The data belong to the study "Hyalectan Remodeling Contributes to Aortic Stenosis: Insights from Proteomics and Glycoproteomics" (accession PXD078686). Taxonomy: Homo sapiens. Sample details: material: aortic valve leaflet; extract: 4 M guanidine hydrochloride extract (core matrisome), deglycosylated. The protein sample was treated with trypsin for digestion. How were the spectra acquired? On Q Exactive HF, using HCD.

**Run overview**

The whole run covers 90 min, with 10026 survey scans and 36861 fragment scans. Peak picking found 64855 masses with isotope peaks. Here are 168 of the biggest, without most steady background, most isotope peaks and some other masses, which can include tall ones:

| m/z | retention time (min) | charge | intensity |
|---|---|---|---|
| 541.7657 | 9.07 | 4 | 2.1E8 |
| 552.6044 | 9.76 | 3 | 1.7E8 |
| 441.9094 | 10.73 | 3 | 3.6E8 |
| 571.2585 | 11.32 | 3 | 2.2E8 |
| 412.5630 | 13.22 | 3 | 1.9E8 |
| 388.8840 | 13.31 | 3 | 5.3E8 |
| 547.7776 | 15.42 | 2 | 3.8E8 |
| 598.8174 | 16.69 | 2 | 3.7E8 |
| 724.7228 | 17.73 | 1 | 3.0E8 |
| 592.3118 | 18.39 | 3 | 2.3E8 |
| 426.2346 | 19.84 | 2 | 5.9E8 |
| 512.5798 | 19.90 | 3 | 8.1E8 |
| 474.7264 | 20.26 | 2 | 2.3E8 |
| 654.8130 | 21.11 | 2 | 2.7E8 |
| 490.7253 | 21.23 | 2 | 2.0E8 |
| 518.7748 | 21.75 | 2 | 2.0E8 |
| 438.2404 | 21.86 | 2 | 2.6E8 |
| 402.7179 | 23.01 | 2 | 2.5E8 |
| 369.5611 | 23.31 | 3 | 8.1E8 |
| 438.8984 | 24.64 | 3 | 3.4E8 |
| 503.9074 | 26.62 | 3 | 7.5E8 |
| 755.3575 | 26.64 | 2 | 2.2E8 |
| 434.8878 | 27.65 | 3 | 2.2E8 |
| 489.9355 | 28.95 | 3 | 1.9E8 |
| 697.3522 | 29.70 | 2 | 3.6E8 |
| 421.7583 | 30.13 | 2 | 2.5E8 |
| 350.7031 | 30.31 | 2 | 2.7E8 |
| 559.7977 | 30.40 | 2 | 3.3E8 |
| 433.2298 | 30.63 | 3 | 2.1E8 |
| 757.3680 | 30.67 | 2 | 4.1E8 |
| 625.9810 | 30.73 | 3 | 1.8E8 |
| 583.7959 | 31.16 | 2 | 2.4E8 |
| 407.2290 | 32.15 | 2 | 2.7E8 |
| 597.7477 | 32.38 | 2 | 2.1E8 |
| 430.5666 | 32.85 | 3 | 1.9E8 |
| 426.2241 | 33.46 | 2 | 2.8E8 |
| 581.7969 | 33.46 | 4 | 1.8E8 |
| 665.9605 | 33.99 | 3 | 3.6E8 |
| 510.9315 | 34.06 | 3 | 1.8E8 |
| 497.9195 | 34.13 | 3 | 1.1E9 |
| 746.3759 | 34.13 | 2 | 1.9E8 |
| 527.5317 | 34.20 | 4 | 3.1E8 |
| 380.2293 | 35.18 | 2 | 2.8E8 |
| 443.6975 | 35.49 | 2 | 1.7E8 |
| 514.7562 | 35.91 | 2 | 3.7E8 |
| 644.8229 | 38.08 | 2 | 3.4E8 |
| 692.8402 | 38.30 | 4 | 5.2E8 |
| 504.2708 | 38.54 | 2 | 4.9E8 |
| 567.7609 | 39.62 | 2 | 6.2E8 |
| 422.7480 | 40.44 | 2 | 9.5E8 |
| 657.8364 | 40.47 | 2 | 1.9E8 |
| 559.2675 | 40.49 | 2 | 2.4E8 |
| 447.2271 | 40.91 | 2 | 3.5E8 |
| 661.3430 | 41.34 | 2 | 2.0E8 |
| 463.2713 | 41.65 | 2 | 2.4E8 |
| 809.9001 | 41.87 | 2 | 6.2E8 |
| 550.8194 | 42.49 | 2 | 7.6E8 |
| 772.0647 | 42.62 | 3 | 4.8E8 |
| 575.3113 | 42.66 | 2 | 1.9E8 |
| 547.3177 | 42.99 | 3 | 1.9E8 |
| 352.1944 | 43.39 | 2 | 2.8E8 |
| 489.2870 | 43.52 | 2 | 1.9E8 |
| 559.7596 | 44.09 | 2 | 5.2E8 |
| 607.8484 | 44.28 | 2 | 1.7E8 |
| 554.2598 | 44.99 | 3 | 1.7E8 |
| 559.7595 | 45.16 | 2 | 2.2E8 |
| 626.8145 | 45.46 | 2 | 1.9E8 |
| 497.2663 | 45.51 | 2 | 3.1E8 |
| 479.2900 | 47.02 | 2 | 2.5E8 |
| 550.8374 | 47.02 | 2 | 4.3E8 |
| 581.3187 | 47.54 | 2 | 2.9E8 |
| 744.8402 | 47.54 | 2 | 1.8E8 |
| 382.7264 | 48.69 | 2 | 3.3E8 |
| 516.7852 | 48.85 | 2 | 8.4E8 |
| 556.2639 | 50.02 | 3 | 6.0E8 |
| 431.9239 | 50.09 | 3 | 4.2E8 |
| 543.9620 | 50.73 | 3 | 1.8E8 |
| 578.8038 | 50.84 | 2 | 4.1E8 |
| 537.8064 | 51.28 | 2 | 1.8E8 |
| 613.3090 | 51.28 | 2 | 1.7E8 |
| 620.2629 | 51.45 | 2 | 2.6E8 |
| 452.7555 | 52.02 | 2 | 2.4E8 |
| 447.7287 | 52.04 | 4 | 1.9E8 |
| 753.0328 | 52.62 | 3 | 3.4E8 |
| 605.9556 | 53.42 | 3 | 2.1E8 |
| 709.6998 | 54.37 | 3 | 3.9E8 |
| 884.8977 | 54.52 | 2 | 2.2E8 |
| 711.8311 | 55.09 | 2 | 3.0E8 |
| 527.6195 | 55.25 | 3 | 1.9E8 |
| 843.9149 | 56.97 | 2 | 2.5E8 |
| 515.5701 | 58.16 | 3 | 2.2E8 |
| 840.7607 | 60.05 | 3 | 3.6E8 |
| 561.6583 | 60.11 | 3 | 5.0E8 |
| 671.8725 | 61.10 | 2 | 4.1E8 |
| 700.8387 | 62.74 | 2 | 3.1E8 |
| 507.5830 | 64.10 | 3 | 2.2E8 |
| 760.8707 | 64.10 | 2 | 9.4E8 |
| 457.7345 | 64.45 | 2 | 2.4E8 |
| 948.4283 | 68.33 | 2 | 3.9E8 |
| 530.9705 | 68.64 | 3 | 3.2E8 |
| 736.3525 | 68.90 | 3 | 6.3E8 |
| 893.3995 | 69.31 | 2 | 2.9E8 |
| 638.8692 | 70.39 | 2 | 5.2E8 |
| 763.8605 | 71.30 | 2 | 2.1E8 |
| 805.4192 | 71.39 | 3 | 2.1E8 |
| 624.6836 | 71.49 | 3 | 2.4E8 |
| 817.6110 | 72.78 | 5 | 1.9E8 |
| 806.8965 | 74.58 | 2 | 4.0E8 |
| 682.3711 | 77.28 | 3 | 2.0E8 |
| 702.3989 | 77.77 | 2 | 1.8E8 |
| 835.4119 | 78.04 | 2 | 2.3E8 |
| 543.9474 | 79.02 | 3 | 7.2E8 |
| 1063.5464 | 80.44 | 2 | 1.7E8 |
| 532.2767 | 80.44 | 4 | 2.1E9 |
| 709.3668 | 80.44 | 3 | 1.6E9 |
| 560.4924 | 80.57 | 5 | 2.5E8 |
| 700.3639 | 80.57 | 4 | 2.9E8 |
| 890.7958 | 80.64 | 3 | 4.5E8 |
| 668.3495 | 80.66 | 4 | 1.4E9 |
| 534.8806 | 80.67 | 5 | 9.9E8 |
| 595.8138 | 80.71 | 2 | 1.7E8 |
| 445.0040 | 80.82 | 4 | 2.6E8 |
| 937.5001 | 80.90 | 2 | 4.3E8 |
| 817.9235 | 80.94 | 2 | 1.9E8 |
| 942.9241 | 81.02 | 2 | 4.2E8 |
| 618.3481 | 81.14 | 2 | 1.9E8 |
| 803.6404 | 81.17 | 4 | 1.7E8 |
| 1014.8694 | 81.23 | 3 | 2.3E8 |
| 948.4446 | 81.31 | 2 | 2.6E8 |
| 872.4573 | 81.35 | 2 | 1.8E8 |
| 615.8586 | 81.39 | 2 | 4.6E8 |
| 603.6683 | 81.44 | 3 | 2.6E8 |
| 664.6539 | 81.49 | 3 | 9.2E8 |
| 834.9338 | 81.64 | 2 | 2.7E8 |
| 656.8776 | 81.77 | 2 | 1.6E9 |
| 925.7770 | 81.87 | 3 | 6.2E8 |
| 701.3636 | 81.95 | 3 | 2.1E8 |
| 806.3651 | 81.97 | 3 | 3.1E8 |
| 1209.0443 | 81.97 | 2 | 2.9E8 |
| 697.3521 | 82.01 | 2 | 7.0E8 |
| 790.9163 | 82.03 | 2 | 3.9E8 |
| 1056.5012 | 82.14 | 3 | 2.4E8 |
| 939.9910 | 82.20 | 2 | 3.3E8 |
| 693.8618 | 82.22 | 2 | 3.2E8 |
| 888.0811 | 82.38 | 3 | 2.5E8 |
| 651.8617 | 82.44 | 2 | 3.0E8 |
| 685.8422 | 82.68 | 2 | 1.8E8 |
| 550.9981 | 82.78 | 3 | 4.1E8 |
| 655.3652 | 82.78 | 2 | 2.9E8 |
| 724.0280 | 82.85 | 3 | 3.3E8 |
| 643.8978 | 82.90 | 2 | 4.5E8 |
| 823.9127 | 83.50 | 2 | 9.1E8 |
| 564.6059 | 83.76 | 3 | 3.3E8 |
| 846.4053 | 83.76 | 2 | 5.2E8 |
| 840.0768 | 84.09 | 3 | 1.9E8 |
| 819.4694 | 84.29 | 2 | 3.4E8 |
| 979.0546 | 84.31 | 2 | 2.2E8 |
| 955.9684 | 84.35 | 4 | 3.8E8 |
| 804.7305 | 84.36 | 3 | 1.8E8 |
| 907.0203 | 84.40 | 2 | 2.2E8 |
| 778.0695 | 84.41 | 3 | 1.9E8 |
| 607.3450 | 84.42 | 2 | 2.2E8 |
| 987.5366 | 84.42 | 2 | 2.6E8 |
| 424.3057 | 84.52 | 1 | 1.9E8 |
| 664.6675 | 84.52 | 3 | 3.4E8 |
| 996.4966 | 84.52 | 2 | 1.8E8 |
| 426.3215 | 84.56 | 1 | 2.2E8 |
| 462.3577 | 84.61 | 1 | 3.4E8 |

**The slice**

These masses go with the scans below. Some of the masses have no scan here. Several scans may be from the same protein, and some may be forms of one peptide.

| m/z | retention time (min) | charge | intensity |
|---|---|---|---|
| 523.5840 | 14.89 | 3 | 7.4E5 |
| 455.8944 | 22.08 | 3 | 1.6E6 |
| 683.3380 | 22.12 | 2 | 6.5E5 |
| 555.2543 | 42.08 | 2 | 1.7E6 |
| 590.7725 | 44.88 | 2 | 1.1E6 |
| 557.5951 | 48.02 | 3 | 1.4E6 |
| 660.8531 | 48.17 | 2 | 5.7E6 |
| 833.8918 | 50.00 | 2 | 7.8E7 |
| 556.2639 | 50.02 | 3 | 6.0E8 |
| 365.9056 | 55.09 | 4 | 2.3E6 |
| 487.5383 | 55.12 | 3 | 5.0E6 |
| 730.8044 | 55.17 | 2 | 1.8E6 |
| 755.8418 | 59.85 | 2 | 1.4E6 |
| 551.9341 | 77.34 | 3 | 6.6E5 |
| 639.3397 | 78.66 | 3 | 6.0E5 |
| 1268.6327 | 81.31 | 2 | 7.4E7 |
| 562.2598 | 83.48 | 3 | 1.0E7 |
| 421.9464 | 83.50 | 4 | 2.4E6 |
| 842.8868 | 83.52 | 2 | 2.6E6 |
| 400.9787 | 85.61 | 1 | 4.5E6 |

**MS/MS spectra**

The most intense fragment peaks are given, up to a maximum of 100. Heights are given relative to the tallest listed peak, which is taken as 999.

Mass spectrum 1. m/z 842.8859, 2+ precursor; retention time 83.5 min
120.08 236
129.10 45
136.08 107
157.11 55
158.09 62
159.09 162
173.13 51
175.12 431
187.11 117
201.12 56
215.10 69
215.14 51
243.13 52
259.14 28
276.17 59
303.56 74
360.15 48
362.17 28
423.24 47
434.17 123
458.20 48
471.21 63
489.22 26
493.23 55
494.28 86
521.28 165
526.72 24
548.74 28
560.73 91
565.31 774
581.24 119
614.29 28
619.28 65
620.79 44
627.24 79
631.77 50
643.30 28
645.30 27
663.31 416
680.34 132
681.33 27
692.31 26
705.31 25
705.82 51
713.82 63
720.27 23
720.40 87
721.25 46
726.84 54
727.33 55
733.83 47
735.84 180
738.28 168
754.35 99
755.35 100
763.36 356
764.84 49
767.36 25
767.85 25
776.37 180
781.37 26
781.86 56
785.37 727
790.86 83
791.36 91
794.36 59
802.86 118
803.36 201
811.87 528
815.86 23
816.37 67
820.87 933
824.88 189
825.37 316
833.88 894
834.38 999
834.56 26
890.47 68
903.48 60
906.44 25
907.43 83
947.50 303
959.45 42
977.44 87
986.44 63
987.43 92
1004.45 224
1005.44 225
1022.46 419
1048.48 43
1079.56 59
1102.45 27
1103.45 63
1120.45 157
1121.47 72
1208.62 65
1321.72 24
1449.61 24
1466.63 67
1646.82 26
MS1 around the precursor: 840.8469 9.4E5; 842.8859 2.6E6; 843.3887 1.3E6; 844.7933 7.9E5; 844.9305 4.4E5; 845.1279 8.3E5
Candidate: DVWGIEGPIDAAFTR plus a calcium ion in place of two protons (+37.947 Da), site not determined
Probability: 90%
Fragment ions:
precursor-NH3++	834.38
precursor-H2O++	833.88
y5	565.31
y14++	785.37
y1	175.12
y6-NH3	663.31
y9	947.50
imm(F)	120.08
b9	1005.44
y14-H2O++	776.37
y13++	735.84
b6	738.28
imm(W)	159.09
b10	1120.45
y6	680.34
a2	187.11
b9-H2O	987.43
a9	977.44
y4	494.28
b2	215.10
y8	890.47
y1-NH3	158.09
y2	276.17
y13-NH3++	727.33
y1-H2O	157.11
y13-H2O++	726.84
b4	458.20
y3	423.24
y2-NH3	259.14
y10-H2O++	548.74
y11++	614.29
b10-H2O	1102.45
b6-H2O	720.27

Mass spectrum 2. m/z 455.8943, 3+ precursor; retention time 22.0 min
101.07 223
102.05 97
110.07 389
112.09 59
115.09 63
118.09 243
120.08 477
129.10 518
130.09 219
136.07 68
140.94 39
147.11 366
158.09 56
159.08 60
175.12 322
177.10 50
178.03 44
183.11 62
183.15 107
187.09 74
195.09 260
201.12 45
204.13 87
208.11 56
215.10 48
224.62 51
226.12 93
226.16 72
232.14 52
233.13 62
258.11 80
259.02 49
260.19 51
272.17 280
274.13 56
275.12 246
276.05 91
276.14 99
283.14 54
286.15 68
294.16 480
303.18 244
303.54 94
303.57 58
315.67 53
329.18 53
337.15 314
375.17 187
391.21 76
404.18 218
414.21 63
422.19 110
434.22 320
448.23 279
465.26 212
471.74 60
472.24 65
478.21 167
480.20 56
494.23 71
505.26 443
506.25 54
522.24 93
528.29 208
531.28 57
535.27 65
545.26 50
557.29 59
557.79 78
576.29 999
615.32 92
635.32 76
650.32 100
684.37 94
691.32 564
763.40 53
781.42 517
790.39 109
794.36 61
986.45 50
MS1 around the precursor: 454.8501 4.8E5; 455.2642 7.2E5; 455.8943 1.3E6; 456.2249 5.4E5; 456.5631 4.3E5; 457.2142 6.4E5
Candidate: HGVPGQVDAAMAGR
Probability: 99%
Fragment ions:
b6	576.29
y7	691.32
b3	294.16
y5	505.26
imm(H)	110.07
y1	175.12
y4	434.22
b5	448.23
b2	195.09
y3	303.18
imm(Q)	101.07
b8	790.39
b3-H2O	276.14
DAA internal	258.11
b4	391.21
y3-NH3	286.15
imm(R-NH3)	112.09
y1-NH3	158.09
PGQ internal	283.14
b7-H2O++	329.18
y2	232.14
b5++	224.62

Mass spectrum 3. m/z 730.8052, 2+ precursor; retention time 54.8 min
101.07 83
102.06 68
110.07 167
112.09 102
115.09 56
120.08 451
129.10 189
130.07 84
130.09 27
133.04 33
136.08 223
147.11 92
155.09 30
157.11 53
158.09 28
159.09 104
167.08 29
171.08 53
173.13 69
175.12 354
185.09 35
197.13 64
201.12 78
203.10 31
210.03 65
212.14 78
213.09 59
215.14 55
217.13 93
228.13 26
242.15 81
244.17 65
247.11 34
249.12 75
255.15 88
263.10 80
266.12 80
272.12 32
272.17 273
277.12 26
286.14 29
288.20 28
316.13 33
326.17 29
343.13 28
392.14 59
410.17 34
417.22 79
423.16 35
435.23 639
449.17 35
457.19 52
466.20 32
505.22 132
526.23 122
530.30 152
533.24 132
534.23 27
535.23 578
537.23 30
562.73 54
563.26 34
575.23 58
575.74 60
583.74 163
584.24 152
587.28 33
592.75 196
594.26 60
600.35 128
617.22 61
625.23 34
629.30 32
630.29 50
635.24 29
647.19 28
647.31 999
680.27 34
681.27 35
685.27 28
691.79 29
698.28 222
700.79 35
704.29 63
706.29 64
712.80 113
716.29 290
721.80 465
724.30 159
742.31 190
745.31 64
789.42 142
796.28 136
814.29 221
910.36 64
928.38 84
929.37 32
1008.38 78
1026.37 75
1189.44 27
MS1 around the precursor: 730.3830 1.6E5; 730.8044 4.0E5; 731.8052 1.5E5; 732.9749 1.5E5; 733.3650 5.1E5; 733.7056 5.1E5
Candidate: FEDGVLDPDYPR + a calcium ion in place of two protons (+37.947 Da) (site open)
Probability: 90%
Fragment ions:
y5	647.31
y3	435.23
y9++	535.23
precursor-H2O++	721.80
imm(F)	120.08
y1	175.12
y2	272.17
imm(Y)	136.08
b7	814.29
y10++	592.75
y10-H2O++	583.74
y10-NH3++	584.24
b7-H2O	796.28
y4-NH3	533.24
y9-H2O++	526.23
imm(R-NH3)	112.09
y2-NH3	255.15
y3-H2O	417.22
b9	1026.37
a2	249.12
imm(E)	102.06
PD internal	213.09
y1-H2O	157.11
y7++	457.19
y5-NH3	630.29
b4	449.17
GVLD(+37.95) internal	423.16
PD-CO internal	185.09
DGV internal	272.12
y1-NH3	158.09
b10	1189.44
b2	277.12

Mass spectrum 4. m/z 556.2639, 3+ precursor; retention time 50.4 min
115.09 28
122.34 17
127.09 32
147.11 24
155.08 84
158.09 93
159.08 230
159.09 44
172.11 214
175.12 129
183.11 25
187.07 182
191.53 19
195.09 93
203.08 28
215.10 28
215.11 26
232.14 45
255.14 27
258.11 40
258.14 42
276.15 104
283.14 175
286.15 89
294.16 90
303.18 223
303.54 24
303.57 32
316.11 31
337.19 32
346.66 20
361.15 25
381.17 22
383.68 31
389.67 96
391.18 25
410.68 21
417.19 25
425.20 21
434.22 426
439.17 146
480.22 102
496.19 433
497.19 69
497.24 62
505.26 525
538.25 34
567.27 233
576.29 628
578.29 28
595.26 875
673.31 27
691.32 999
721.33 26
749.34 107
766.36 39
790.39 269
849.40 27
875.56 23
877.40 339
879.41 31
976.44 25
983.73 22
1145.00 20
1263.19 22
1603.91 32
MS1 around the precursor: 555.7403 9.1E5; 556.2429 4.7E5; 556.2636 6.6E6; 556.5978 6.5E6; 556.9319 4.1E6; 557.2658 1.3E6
Compared with scan 2, this peptide measures about 301.11 Da heavier. Recurring here: that scan's y1, y2, y3, y4, y5 and y7. Moved by the same mass: that scan's b2 to 496.19 (b4 here), b3 to 595.26 (b5 here), b5 to 749.34 (b7 here), b6 to 877.40 (b8 here).
Candidate: DWHGVPGQVDAAMAGR
Probability: 99%
Fragment ions:
y7	691.32
b5	595.26
y6	576.29
y5	505.26
b4	496.19
y4	434.22
b8	877.40
y8	790.39
a5	567.27
DA-CO internal	159.08
y3	303.18
DA internal	187.07
PGQ internal	283.14
y1	175.12
b7	749.34
y1-NH3	158.09
HG internal	195.09
HGV internal	294.16
y3-NH3	286.15
PG internal	155.08
y2	232.14
imm(W)	159.09
DAA internal	258.11
PG-CO internal	127.09
AM internal	203.08
VD internal	215.10
y7-H2O	673.31
a8	849.40
y2-NH3	215.11
y4-NH3	417.19
b6++	346.66

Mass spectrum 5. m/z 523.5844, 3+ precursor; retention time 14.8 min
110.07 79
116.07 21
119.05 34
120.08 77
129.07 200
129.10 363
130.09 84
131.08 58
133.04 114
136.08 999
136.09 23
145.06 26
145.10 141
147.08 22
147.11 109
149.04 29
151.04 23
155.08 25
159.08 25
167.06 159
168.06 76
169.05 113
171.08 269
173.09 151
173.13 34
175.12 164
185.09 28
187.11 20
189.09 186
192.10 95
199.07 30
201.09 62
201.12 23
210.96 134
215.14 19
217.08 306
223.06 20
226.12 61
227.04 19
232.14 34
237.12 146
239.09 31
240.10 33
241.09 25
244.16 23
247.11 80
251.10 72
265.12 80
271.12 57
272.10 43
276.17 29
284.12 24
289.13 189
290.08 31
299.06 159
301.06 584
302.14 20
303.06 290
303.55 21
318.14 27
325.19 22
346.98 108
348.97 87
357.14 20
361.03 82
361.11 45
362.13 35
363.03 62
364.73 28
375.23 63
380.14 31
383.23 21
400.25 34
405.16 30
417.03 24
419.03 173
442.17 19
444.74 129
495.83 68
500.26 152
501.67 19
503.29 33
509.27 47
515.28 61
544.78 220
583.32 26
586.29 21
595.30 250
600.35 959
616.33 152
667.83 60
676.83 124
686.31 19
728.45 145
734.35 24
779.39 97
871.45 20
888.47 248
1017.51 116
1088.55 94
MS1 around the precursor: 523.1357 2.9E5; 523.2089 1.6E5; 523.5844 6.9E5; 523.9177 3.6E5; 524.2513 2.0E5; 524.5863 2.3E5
Candidate: TDYTAEC(+57.02)KPQVTR
Probability: 99%
Fragment ions:
imm(Y)	136.08
y5	600.35
b2	217.08
y10++	595.30
y7	888.47
y9++	544.78
C(+57.02)K internal	289.13
a2	189.09
y1	175.12
y8-H2O++	500.26
TA internal	173.09
YT-CO internal	237.12
y6	728.45
TA-CO internal	145.10
y7++	444.74
y11++	676.83
y8	1017.51
imm(C(cam))	133.04
y9	1088.55
YT-H2O internal	247.11
YT internal	265.12
y3	375.23
AE internal	201.09
PQ internal	226.12
y11-H2O++	667.83
y8++	509.27
b3-H2O	362.13
VT-CO internal	173.13
y4	503.29
b3	380.14
EC(+57.02) internal	290.08
b2-H2O	199.07
y2	276.17
y6++	364.73
y5-NH3	583.32
TA-H2O internal	155.08
y12++	734.35
TAE-H2O internal	284.12
VT internal	201.12
PQV internal	325.19
y10-H2O++	586.29
y7-NH3	871.45
TAE internal	302.14

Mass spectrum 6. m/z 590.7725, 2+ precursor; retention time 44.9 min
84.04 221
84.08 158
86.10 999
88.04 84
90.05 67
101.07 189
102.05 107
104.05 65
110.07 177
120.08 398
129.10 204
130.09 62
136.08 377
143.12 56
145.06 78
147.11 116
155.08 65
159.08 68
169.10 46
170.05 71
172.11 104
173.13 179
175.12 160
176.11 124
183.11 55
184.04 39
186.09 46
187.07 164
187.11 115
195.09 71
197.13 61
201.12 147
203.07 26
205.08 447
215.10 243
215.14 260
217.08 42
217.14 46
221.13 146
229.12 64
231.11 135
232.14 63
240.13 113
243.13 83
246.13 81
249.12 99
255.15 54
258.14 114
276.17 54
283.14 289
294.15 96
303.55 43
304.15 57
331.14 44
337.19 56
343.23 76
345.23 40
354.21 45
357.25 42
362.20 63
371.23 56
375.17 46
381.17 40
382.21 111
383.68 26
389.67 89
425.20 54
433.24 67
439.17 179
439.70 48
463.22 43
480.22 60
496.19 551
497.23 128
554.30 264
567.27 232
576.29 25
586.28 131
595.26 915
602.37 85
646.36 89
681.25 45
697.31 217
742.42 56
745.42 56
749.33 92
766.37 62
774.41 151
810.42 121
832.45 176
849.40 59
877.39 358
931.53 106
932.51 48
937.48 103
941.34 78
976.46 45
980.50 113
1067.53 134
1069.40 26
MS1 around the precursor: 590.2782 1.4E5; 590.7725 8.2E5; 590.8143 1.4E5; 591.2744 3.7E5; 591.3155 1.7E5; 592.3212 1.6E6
Against scan 4, the neutral mass is about 486.24 Da lighter. Recurring here: scan 4's b4, b5, b7 and b8. Moved by the same mass: that scan's y6 to 90.05 (y1 here), y7 to 205.08 (y2 here), y8 to 304.15 (y3 here).
Candidate: DWHGVPGQVDA
Probability: 99%
Fragment ions:
b5	595.26
b4	496.19
y2	205.08
b8	877.39
PGQ internal	283.14
a5	567.27
imm(Q-NH3)	84.04
imm(Q)	101.07
imm(H)	110.07
y2-H2O	187.07
y6	586.28
PGQVD internal	497.23
VPGQ internal	382.21
HGV internal	294.15
b7	749.33
a1	88.04
y1	90.05
b9-NH3++	480.22
a8	849.40
y3	304.15
b7++	375.17
b9	976.46
WHG internal	381.17

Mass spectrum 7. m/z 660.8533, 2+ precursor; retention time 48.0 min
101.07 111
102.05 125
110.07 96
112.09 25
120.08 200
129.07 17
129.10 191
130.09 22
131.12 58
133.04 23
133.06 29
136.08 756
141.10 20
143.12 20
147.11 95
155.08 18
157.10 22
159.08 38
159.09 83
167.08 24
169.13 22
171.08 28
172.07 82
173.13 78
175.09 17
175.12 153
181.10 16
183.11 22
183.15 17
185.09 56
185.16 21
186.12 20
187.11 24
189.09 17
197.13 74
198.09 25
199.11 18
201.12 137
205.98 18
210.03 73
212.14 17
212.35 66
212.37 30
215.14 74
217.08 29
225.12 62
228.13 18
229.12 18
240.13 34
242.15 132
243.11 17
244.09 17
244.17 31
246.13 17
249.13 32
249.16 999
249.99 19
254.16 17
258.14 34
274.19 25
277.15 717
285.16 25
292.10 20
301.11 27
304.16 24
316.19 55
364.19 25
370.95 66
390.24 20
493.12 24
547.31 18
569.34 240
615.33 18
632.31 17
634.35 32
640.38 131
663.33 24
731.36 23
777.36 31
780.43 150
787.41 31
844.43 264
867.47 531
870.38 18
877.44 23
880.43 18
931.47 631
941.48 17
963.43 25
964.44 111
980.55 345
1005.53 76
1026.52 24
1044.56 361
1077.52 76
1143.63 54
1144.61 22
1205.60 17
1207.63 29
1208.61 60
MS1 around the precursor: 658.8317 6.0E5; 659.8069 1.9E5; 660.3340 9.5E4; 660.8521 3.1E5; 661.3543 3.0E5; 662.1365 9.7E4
Candidate: IYISGM(+15.99)APRPSL
Probability: 99%
Fragment ions:
a2	249.16
imm(Y)	136.08
b2	277.15
y9	931.47
y9-CH4SO	867.47
y10	1044.56
y10-CH4SO	980.55
y8	844.43
y5	569.34
y8-CH4SO	780.43
y2-H2O	201.12
y6	640.38
b9	1005.53
PS internal	185.09
y3	316.19
y11-CH4SO	1143.63
ISG-H2O internal	240.13
ISG internal	258.14
y7	787.41
y11	1207.63
imm(R-NH3)	112.09
YIS internal	364.19
b6-H2O	663.33
PS-H2O internal	167.08
PS-CO internal	157.10
SGM(+15.99) internal	292.10
b3	390.24

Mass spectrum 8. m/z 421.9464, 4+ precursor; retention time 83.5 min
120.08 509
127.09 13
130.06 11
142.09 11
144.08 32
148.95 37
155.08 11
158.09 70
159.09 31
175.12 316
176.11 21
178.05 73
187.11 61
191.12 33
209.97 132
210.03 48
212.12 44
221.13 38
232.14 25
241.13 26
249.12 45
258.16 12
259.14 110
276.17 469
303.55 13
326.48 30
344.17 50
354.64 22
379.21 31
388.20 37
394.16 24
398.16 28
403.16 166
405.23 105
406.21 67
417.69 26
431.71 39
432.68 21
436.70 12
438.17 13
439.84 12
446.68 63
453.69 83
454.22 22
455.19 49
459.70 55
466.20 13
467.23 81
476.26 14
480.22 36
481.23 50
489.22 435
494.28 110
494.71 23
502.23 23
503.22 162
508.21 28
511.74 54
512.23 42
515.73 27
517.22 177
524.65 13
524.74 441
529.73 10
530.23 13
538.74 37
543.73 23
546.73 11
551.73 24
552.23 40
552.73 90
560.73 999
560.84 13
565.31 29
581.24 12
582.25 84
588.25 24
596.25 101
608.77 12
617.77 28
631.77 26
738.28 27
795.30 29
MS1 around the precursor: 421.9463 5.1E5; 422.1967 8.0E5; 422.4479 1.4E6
The same neutral mass as scan 1, in a different charge state and at about the same time. A modification may sit on another residue here, which would move the fragments between the two sites. The peaks in common include that scan's b6, y1, y2, y4 and y5.
Candidate: DVWGIEGPIDAAFTR and a calcium ion in place of two protons (+37.947 Da), position not fixed by the fragments
Probability: 90%
Fragment ions:
imm(F)	120.08
y2	276.17
y1	175.12
y2-NH3	259.14
y4	494.28
y3-H2O	405.23
y1-NH3	158.09
y3-NH3	406.21
y3++	212.12
imm(W)	159.09
b7	795.30
y5	565.31
b6	738.28
precursor-NH3++++	417.69
y4-H2O	476.26
y2-H2O	258.16

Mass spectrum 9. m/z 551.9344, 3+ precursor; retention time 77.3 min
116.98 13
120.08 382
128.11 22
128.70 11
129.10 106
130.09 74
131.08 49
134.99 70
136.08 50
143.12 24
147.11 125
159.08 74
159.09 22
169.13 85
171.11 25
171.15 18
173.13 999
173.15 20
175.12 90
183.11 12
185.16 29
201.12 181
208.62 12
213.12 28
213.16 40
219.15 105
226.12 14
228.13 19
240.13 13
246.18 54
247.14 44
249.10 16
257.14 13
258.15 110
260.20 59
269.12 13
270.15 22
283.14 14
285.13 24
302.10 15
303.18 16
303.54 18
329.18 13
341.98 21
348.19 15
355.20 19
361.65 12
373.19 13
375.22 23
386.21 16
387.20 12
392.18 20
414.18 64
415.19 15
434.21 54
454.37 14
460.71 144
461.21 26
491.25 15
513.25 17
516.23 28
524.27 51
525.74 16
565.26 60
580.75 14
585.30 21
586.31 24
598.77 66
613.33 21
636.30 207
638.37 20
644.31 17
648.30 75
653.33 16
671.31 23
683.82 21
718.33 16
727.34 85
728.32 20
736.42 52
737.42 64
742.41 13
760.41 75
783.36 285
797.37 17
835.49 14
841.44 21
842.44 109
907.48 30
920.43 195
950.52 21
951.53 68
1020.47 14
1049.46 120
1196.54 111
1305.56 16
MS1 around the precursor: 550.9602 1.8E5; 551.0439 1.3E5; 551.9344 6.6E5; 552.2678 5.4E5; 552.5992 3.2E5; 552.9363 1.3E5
Candidate: SLSAVFEHFAMMQR
Probability: 99%
Fragment ions:
a2	173.13
imm(F)	120.08
y6	783.36
y5	636.30
y7	920.43
b2	201.12
y7++	460.71
y8	1049.46
y9	1196.54
SAV internal	258.15
VF-CO internal	219.15
y1	175.12
y12++	727.34
y10++	648.30
SA internal	159.08
y9++	598.77
FEH internal	414.18
y4	565.26
y3	434.21
SA-CO internal	131.08
VF internal	247.14
y8-H2O++	516.23
AV internal	171.11
AV-CO internal	143.12
HF internal	285.13
b3-H2O	270.15
y11++	683.82
y6++	392.18
y12-H2O++	718.33
y2	303.18
y4++	283.14
SAV-H2O internal	240.13
HF-CO internal	257.14
b2-H2O	183.11

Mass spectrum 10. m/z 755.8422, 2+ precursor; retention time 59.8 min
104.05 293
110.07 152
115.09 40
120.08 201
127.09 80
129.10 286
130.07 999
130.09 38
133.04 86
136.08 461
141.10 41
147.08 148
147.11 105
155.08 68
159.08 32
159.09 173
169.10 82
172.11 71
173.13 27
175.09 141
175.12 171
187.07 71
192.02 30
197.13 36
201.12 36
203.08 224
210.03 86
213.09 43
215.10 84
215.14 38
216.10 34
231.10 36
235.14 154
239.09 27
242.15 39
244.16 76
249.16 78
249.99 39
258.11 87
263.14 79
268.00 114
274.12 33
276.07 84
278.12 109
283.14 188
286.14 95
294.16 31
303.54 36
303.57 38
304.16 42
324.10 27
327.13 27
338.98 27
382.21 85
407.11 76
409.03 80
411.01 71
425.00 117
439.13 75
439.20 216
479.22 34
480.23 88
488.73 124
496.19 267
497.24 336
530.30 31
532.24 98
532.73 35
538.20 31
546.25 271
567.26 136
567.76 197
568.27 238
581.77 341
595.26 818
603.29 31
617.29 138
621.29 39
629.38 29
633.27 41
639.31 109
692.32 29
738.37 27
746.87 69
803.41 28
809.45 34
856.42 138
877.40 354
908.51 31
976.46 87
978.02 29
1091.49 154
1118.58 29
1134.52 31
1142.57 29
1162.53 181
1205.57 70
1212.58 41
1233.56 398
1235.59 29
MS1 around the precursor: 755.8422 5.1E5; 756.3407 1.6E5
Against scan 4, the neutral mass is about 156.10 Da lighter. The peaks in common include scan 4's b4, b5 and b8. Moved by the same mass: that scan's y3 to 147.08 (y2 here), y4 to 278.12 (y3 here).
Candidate: DWHGVPGQVDAAMAG
Probability: 99%
Fragment ions:
b5	595.26
b12	1233.56
b8	877.40
b11++	581.77
imm(M)	104.05
b10++	546.25
b4	496.19
b8++	439.20
PGQ internal	283.14
b11	1162.53
imm(W)	159.09
b10	1091.49
imm(H)	110.07
y2	147.08
b12++	617.29
a5	567.26
b9++	488.73
y3	278.12
VDA internal	286.14
b9-NH3++	480.23
b9	976.46
DAA internal	258.11
VPGQ internal	382.21
a12	1205.57
a2	274.12
HGV internal	294.16

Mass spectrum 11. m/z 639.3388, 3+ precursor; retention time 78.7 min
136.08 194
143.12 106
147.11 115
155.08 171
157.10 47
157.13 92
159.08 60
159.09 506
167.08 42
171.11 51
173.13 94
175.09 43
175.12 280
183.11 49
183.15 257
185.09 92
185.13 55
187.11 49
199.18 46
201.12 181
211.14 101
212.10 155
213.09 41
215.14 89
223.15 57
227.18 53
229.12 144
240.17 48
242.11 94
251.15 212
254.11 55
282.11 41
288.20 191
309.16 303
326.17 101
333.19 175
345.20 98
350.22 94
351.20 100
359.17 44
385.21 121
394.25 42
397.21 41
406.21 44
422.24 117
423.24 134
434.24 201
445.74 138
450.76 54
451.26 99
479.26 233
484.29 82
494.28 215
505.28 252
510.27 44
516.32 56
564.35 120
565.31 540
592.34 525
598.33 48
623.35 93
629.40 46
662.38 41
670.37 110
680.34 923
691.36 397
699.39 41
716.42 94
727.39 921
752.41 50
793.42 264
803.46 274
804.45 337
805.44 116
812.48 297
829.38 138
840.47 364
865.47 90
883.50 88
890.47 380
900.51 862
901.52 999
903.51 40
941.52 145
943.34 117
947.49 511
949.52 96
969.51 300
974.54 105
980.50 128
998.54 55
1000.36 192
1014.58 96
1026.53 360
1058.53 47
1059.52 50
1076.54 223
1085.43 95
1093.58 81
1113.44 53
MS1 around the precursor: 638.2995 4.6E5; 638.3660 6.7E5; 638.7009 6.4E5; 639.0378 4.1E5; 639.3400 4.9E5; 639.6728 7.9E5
Against scan 1, the neutral mass is about 231.24 Da heavier. Recurring here: scan 1's y1, y3, y4, y5, y6, y8 and y9. Shifted by that mass: scan 1's b6 to 969.51 (b8 here).
Candidate: IRDVWGIEGPIDAAFTR
Probability: 99%
Fragment ions:
y6	680.34
b6	727.39
y5	565.31
y9	947.49
imm(W)	159.09
y8	890.47
b7	840.47
b9	1026.53
b8	969.51
a7	812.48
y1	175.12
y7	793.42
y10	1076.54
y4	494.28
a8	941.52
y8++	445.74
y3	423.24
b3	385.21
b5	670.37
PID internal	326.17
b4	484.29
a9	998.54
y10-NH3	1059.52
y10-H2O	1058.53
y3-NH3	406.21
y7++	397.21
a6	699.39

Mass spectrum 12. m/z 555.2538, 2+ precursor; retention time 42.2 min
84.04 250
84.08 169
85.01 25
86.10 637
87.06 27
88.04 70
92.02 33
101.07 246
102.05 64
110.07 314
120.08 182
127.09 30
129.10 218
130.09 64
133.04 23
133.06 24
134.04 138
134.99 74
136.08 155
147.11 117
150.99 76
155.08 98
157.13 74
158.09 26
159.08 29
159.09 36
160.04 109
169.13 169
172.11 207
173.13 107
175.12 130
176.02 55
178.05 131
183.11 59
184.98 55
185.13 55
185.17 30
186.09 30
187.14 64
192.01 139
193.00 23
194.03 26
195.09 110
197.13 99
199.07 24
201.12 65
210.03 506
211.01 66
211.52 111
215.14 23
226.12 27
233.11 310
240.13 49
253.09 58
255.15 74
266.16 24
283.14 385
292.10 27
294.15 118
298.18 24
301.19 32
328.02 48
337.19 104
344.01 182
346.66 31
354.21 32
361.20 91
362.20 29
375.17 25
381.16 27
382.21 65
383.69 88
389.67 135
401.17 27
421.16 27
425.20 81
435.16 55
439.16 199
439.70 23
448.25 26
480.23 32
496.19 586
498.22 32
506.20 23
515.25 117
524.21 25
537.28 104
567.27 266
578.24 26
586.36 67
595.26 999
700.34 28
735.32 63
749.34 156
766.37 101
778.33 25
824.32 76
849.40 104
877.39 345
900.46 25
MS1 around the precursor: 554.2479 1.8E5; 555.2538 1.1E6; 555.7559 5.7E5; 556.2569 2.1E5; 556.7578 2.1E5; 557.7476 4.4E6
Relative to scan 6, this peptide measures about 71.04 Da lighter. The peaks in common include scan 6's b4, b5, b7, b7++ and b8. Shifted by that mass: scan 6's y2 to 134.04 (y1 here), y3 to 233.11 (y2 here), y6 to 515.25 (y5 here).
Candidate: DWHGVPGQVD
Probability: 99%
Fragment ions:
b5	595.26
b4	496.19
PGQ internal	283.14
b8	877.39
imm(H)	110.07
y2	233.11
a5	567.27
imm(Q-NH3)	84.04
imm(Q)	101.07
b7	749.34
y1	134.04
HGV internal	294.15
y5	515.25
a8	849.40
a1	88.04
VPGQ internal	382.21
imm(W)	159.09
WHGV internal	480.23
y5-NH3	498.22
b6++	346.66
y4-NH3	401.17
b3-H2O	421.16
b7++	375.17

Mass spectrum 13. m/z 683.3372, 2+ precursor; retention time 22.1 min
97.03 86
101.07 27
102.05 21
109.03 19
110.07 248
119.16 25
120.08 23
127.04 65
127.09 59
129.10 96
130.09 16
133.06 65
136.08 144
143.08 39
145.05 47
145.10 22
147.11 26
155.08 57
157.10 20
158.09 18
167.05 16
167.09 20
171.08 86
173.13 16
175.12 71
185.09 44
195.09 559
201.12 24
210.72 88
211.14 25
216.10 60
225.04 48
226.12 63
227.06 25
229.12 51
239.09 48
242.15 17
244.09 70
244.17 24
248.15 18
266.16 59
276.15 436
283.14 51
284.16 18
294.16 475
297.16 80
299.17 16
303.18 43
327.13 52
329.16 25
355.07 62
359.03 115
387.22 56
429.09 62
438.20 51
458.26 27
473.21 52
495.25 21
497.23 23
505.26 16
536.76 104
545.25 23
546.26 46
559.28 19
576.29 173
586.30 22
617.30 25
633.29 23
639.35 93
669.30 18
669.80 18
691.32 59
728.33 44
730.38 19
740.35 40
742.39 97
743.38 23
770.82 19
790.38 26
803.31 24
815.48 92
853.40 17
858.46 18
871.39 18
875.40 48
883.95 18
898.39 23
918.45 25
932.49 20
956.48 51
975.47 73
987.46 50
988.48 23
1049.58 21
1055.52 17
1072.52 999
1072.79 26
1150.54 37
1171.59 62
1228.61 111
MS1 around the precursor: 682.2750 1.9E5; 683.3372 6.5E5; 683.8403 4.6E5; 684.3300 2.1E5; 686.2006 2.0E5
Same neutral mass as scan 2, in a different charge state and at about the same time. The peaks in common include scan 2's b2, b3, b6, b8, y1, y3, y5 and y7.
Candidate: HGVPGQVDAAMAGR
Probability: 99%
Fragment ions:
y11	1072.52
b2	195.09
b3	294.16
b3-H2O	276.15
imm(H)	110.07
b6	576.29
y13	1228.61
y11++	536.76
GV-CO internal	129.10
y10	975.47
y1	175.12
y12	1171.59
PG-CO internal	127.09
a3	266.16
y7	691.32
PG internal	155.08
PGQ internal	283.14
y3	303.18
AA internal	143.08
imm(Q)	101.07
b8	790.38
y9	918.45
PGQVD internal	497.23
y12++	586.30
a2	167.09
GV internal	157.10
y1-NH3	158.09
y5	505.26

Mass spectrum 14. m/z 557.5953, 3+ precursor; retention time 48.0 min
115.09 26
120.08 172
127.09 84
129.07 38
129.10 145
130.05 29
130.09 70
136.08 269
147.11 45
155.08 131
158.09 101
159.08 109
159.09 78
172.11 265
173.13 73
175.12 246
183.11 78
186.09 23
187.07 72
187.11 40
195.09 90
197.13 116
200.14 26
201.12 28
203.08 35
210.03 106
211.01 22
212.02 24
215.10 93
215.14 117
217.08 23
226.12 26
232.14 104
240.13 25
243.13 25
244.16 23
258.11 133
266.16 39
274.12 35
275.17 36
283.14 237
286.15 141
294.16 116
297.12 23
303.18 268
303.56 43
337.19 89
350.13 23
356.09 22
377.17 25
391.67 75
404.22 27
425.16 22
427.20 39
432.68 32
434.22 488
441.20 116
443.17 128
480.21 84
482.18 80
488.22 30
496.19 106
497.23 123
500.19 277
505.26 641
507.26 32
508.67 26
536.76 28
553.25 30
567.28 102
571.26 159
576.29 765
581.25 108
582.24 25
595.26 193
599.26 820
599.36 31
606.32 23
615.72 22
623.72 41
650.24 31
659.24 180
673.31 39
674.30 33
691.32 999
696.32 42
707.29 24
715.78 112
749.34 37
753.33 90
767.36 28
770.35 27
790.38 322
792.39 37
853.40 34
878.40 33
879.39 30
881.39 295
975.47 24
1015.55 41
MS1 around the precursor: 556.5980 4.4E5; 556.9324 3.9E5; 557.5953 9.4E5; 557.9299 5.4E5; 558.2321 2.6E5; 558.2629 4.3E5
Compared with scan 4, this peptide measures about 3.99 Da heavier. Recurring here: scan 4's y1, y2, y3, y4, y5, y6, y7 and y8. Moved by the same mass: scan 4's b4 to 500.19, b5 to 599.26, b7 to 753.33, b8 to 881.39.
Candidate: DW(+3.99)HGVPGQVDAAMAGR
Probability: 85%
Fragment ions:
y7	691.32
b5	599.26
y6	576.29
y5	505.26
y4	434.22
y8	790.38
b8	881.39
b4	500.19
y3	303.18
y1	175.12
PGQ internal	283.14
a5	571.26
y3-NH3	286.15
DAA internal	258.11
PG internal	155.08
b3	443.17
b8++	441.20
VP internal	197.13
HGV internal	294.16
DA-CO internal	159.08
b5-H2O	581.25
y2	232.14
y1-NH3	158.09
VD internal	215.10
HG internal	195.09
b7	753.33
PG-CO internal	127.09
b4-H2O	482.18
imm(W)	159.09
DA internal	187.07
VD-CO internal	187.11
y7-H2O	673.31
AG internal	129.07
AAM internal	274.12
AM internal	203.08
a8	853.40
y7-NH3	674.30
b8-NH3++	432.68
y5-NH3	488.22
y11++	536.76
b7++	377.17
y10	975.47
GQ internal	186.09
b3-H2O	425.16

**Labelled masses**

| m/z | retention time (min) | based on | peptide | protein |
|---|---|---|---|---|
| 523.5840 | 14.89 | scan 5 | TDYTAEC(+57.02)KPQVTR | VTN |
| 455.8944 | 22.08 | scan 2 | HGVPGQVDAAMAGR | VTN |
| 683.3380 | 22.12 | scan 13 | HGVPGQVDAAMAGR | VTN |
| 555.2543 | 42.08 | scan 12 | DWHGVPGQVD | VTN |
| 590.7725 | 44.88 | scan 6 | DWHGVPGQVDA | VTN |
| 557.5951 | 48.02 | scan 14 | DW(+3.99)HGVPGQVDAAMAGR | VTN |
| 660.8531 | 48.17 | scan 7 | IYISGM(+15.99)APRPSL | VTN |
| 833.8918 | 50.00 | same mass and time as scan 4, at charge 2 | DWHGVPGQVDAAMAGR | VTN |
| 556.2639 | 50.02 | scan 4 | DWHGVPGQVDAAMAGR | VTN |
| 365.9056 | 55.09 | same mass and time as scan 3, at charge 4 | FEDGVLDPDYPR, carrying a calcium ion in place of two protons (+37.947 Da) at an undetermined site | VTN |
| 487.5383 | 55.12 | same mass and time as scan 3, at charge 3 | FEDGVLDPDYPR with a calcium ion in place of two protons (+37.947 Da); the site is not settled | VTN |
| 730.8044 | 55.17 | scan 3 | FEDGVLDPDYPR with a calcium ion in place of two protons (+37.947 Da); the site is not settled | VTN |
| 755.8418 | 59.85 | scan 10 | DWHGVPGQVDAAMAG | VTN |
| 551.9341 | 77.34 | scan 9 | SLSAVFEHFAMMQR | VTN |
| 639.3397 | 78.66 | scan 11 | IRDVWGIEGPIDAAFTR | VTN |
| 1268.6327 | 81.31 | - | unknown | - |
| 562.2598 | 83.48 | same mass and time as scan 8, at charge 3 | DVWGIEGPIDAAFTR, carrying a calcium ion in place of two protons (+37.947 Da) at an undetermined site | VTN |
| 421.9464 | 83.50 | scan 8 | DVWGIEGPIDAAFTR and a calcium ion in place of two protons (+37.947 Da), position not fixed by the fragments | VTN |
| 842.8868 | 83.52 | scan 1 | DVWGIEGPIDAAFTR and a calcium ion in place of two protons (+37.947 Da), position not fixed by the fragments | VTN |
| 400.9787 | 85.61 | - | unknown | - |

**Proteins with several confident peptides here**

- Scans 1, 2, 3, 4, 5, 6, 7, 8, 9, 10, 11, 12, 13 and 14: 11 peptides of Vitronectin (VTN, P04004). These scans cover residues 52-64, 196-212, 230-241, 297-310 and 338-365 of its 478 residues.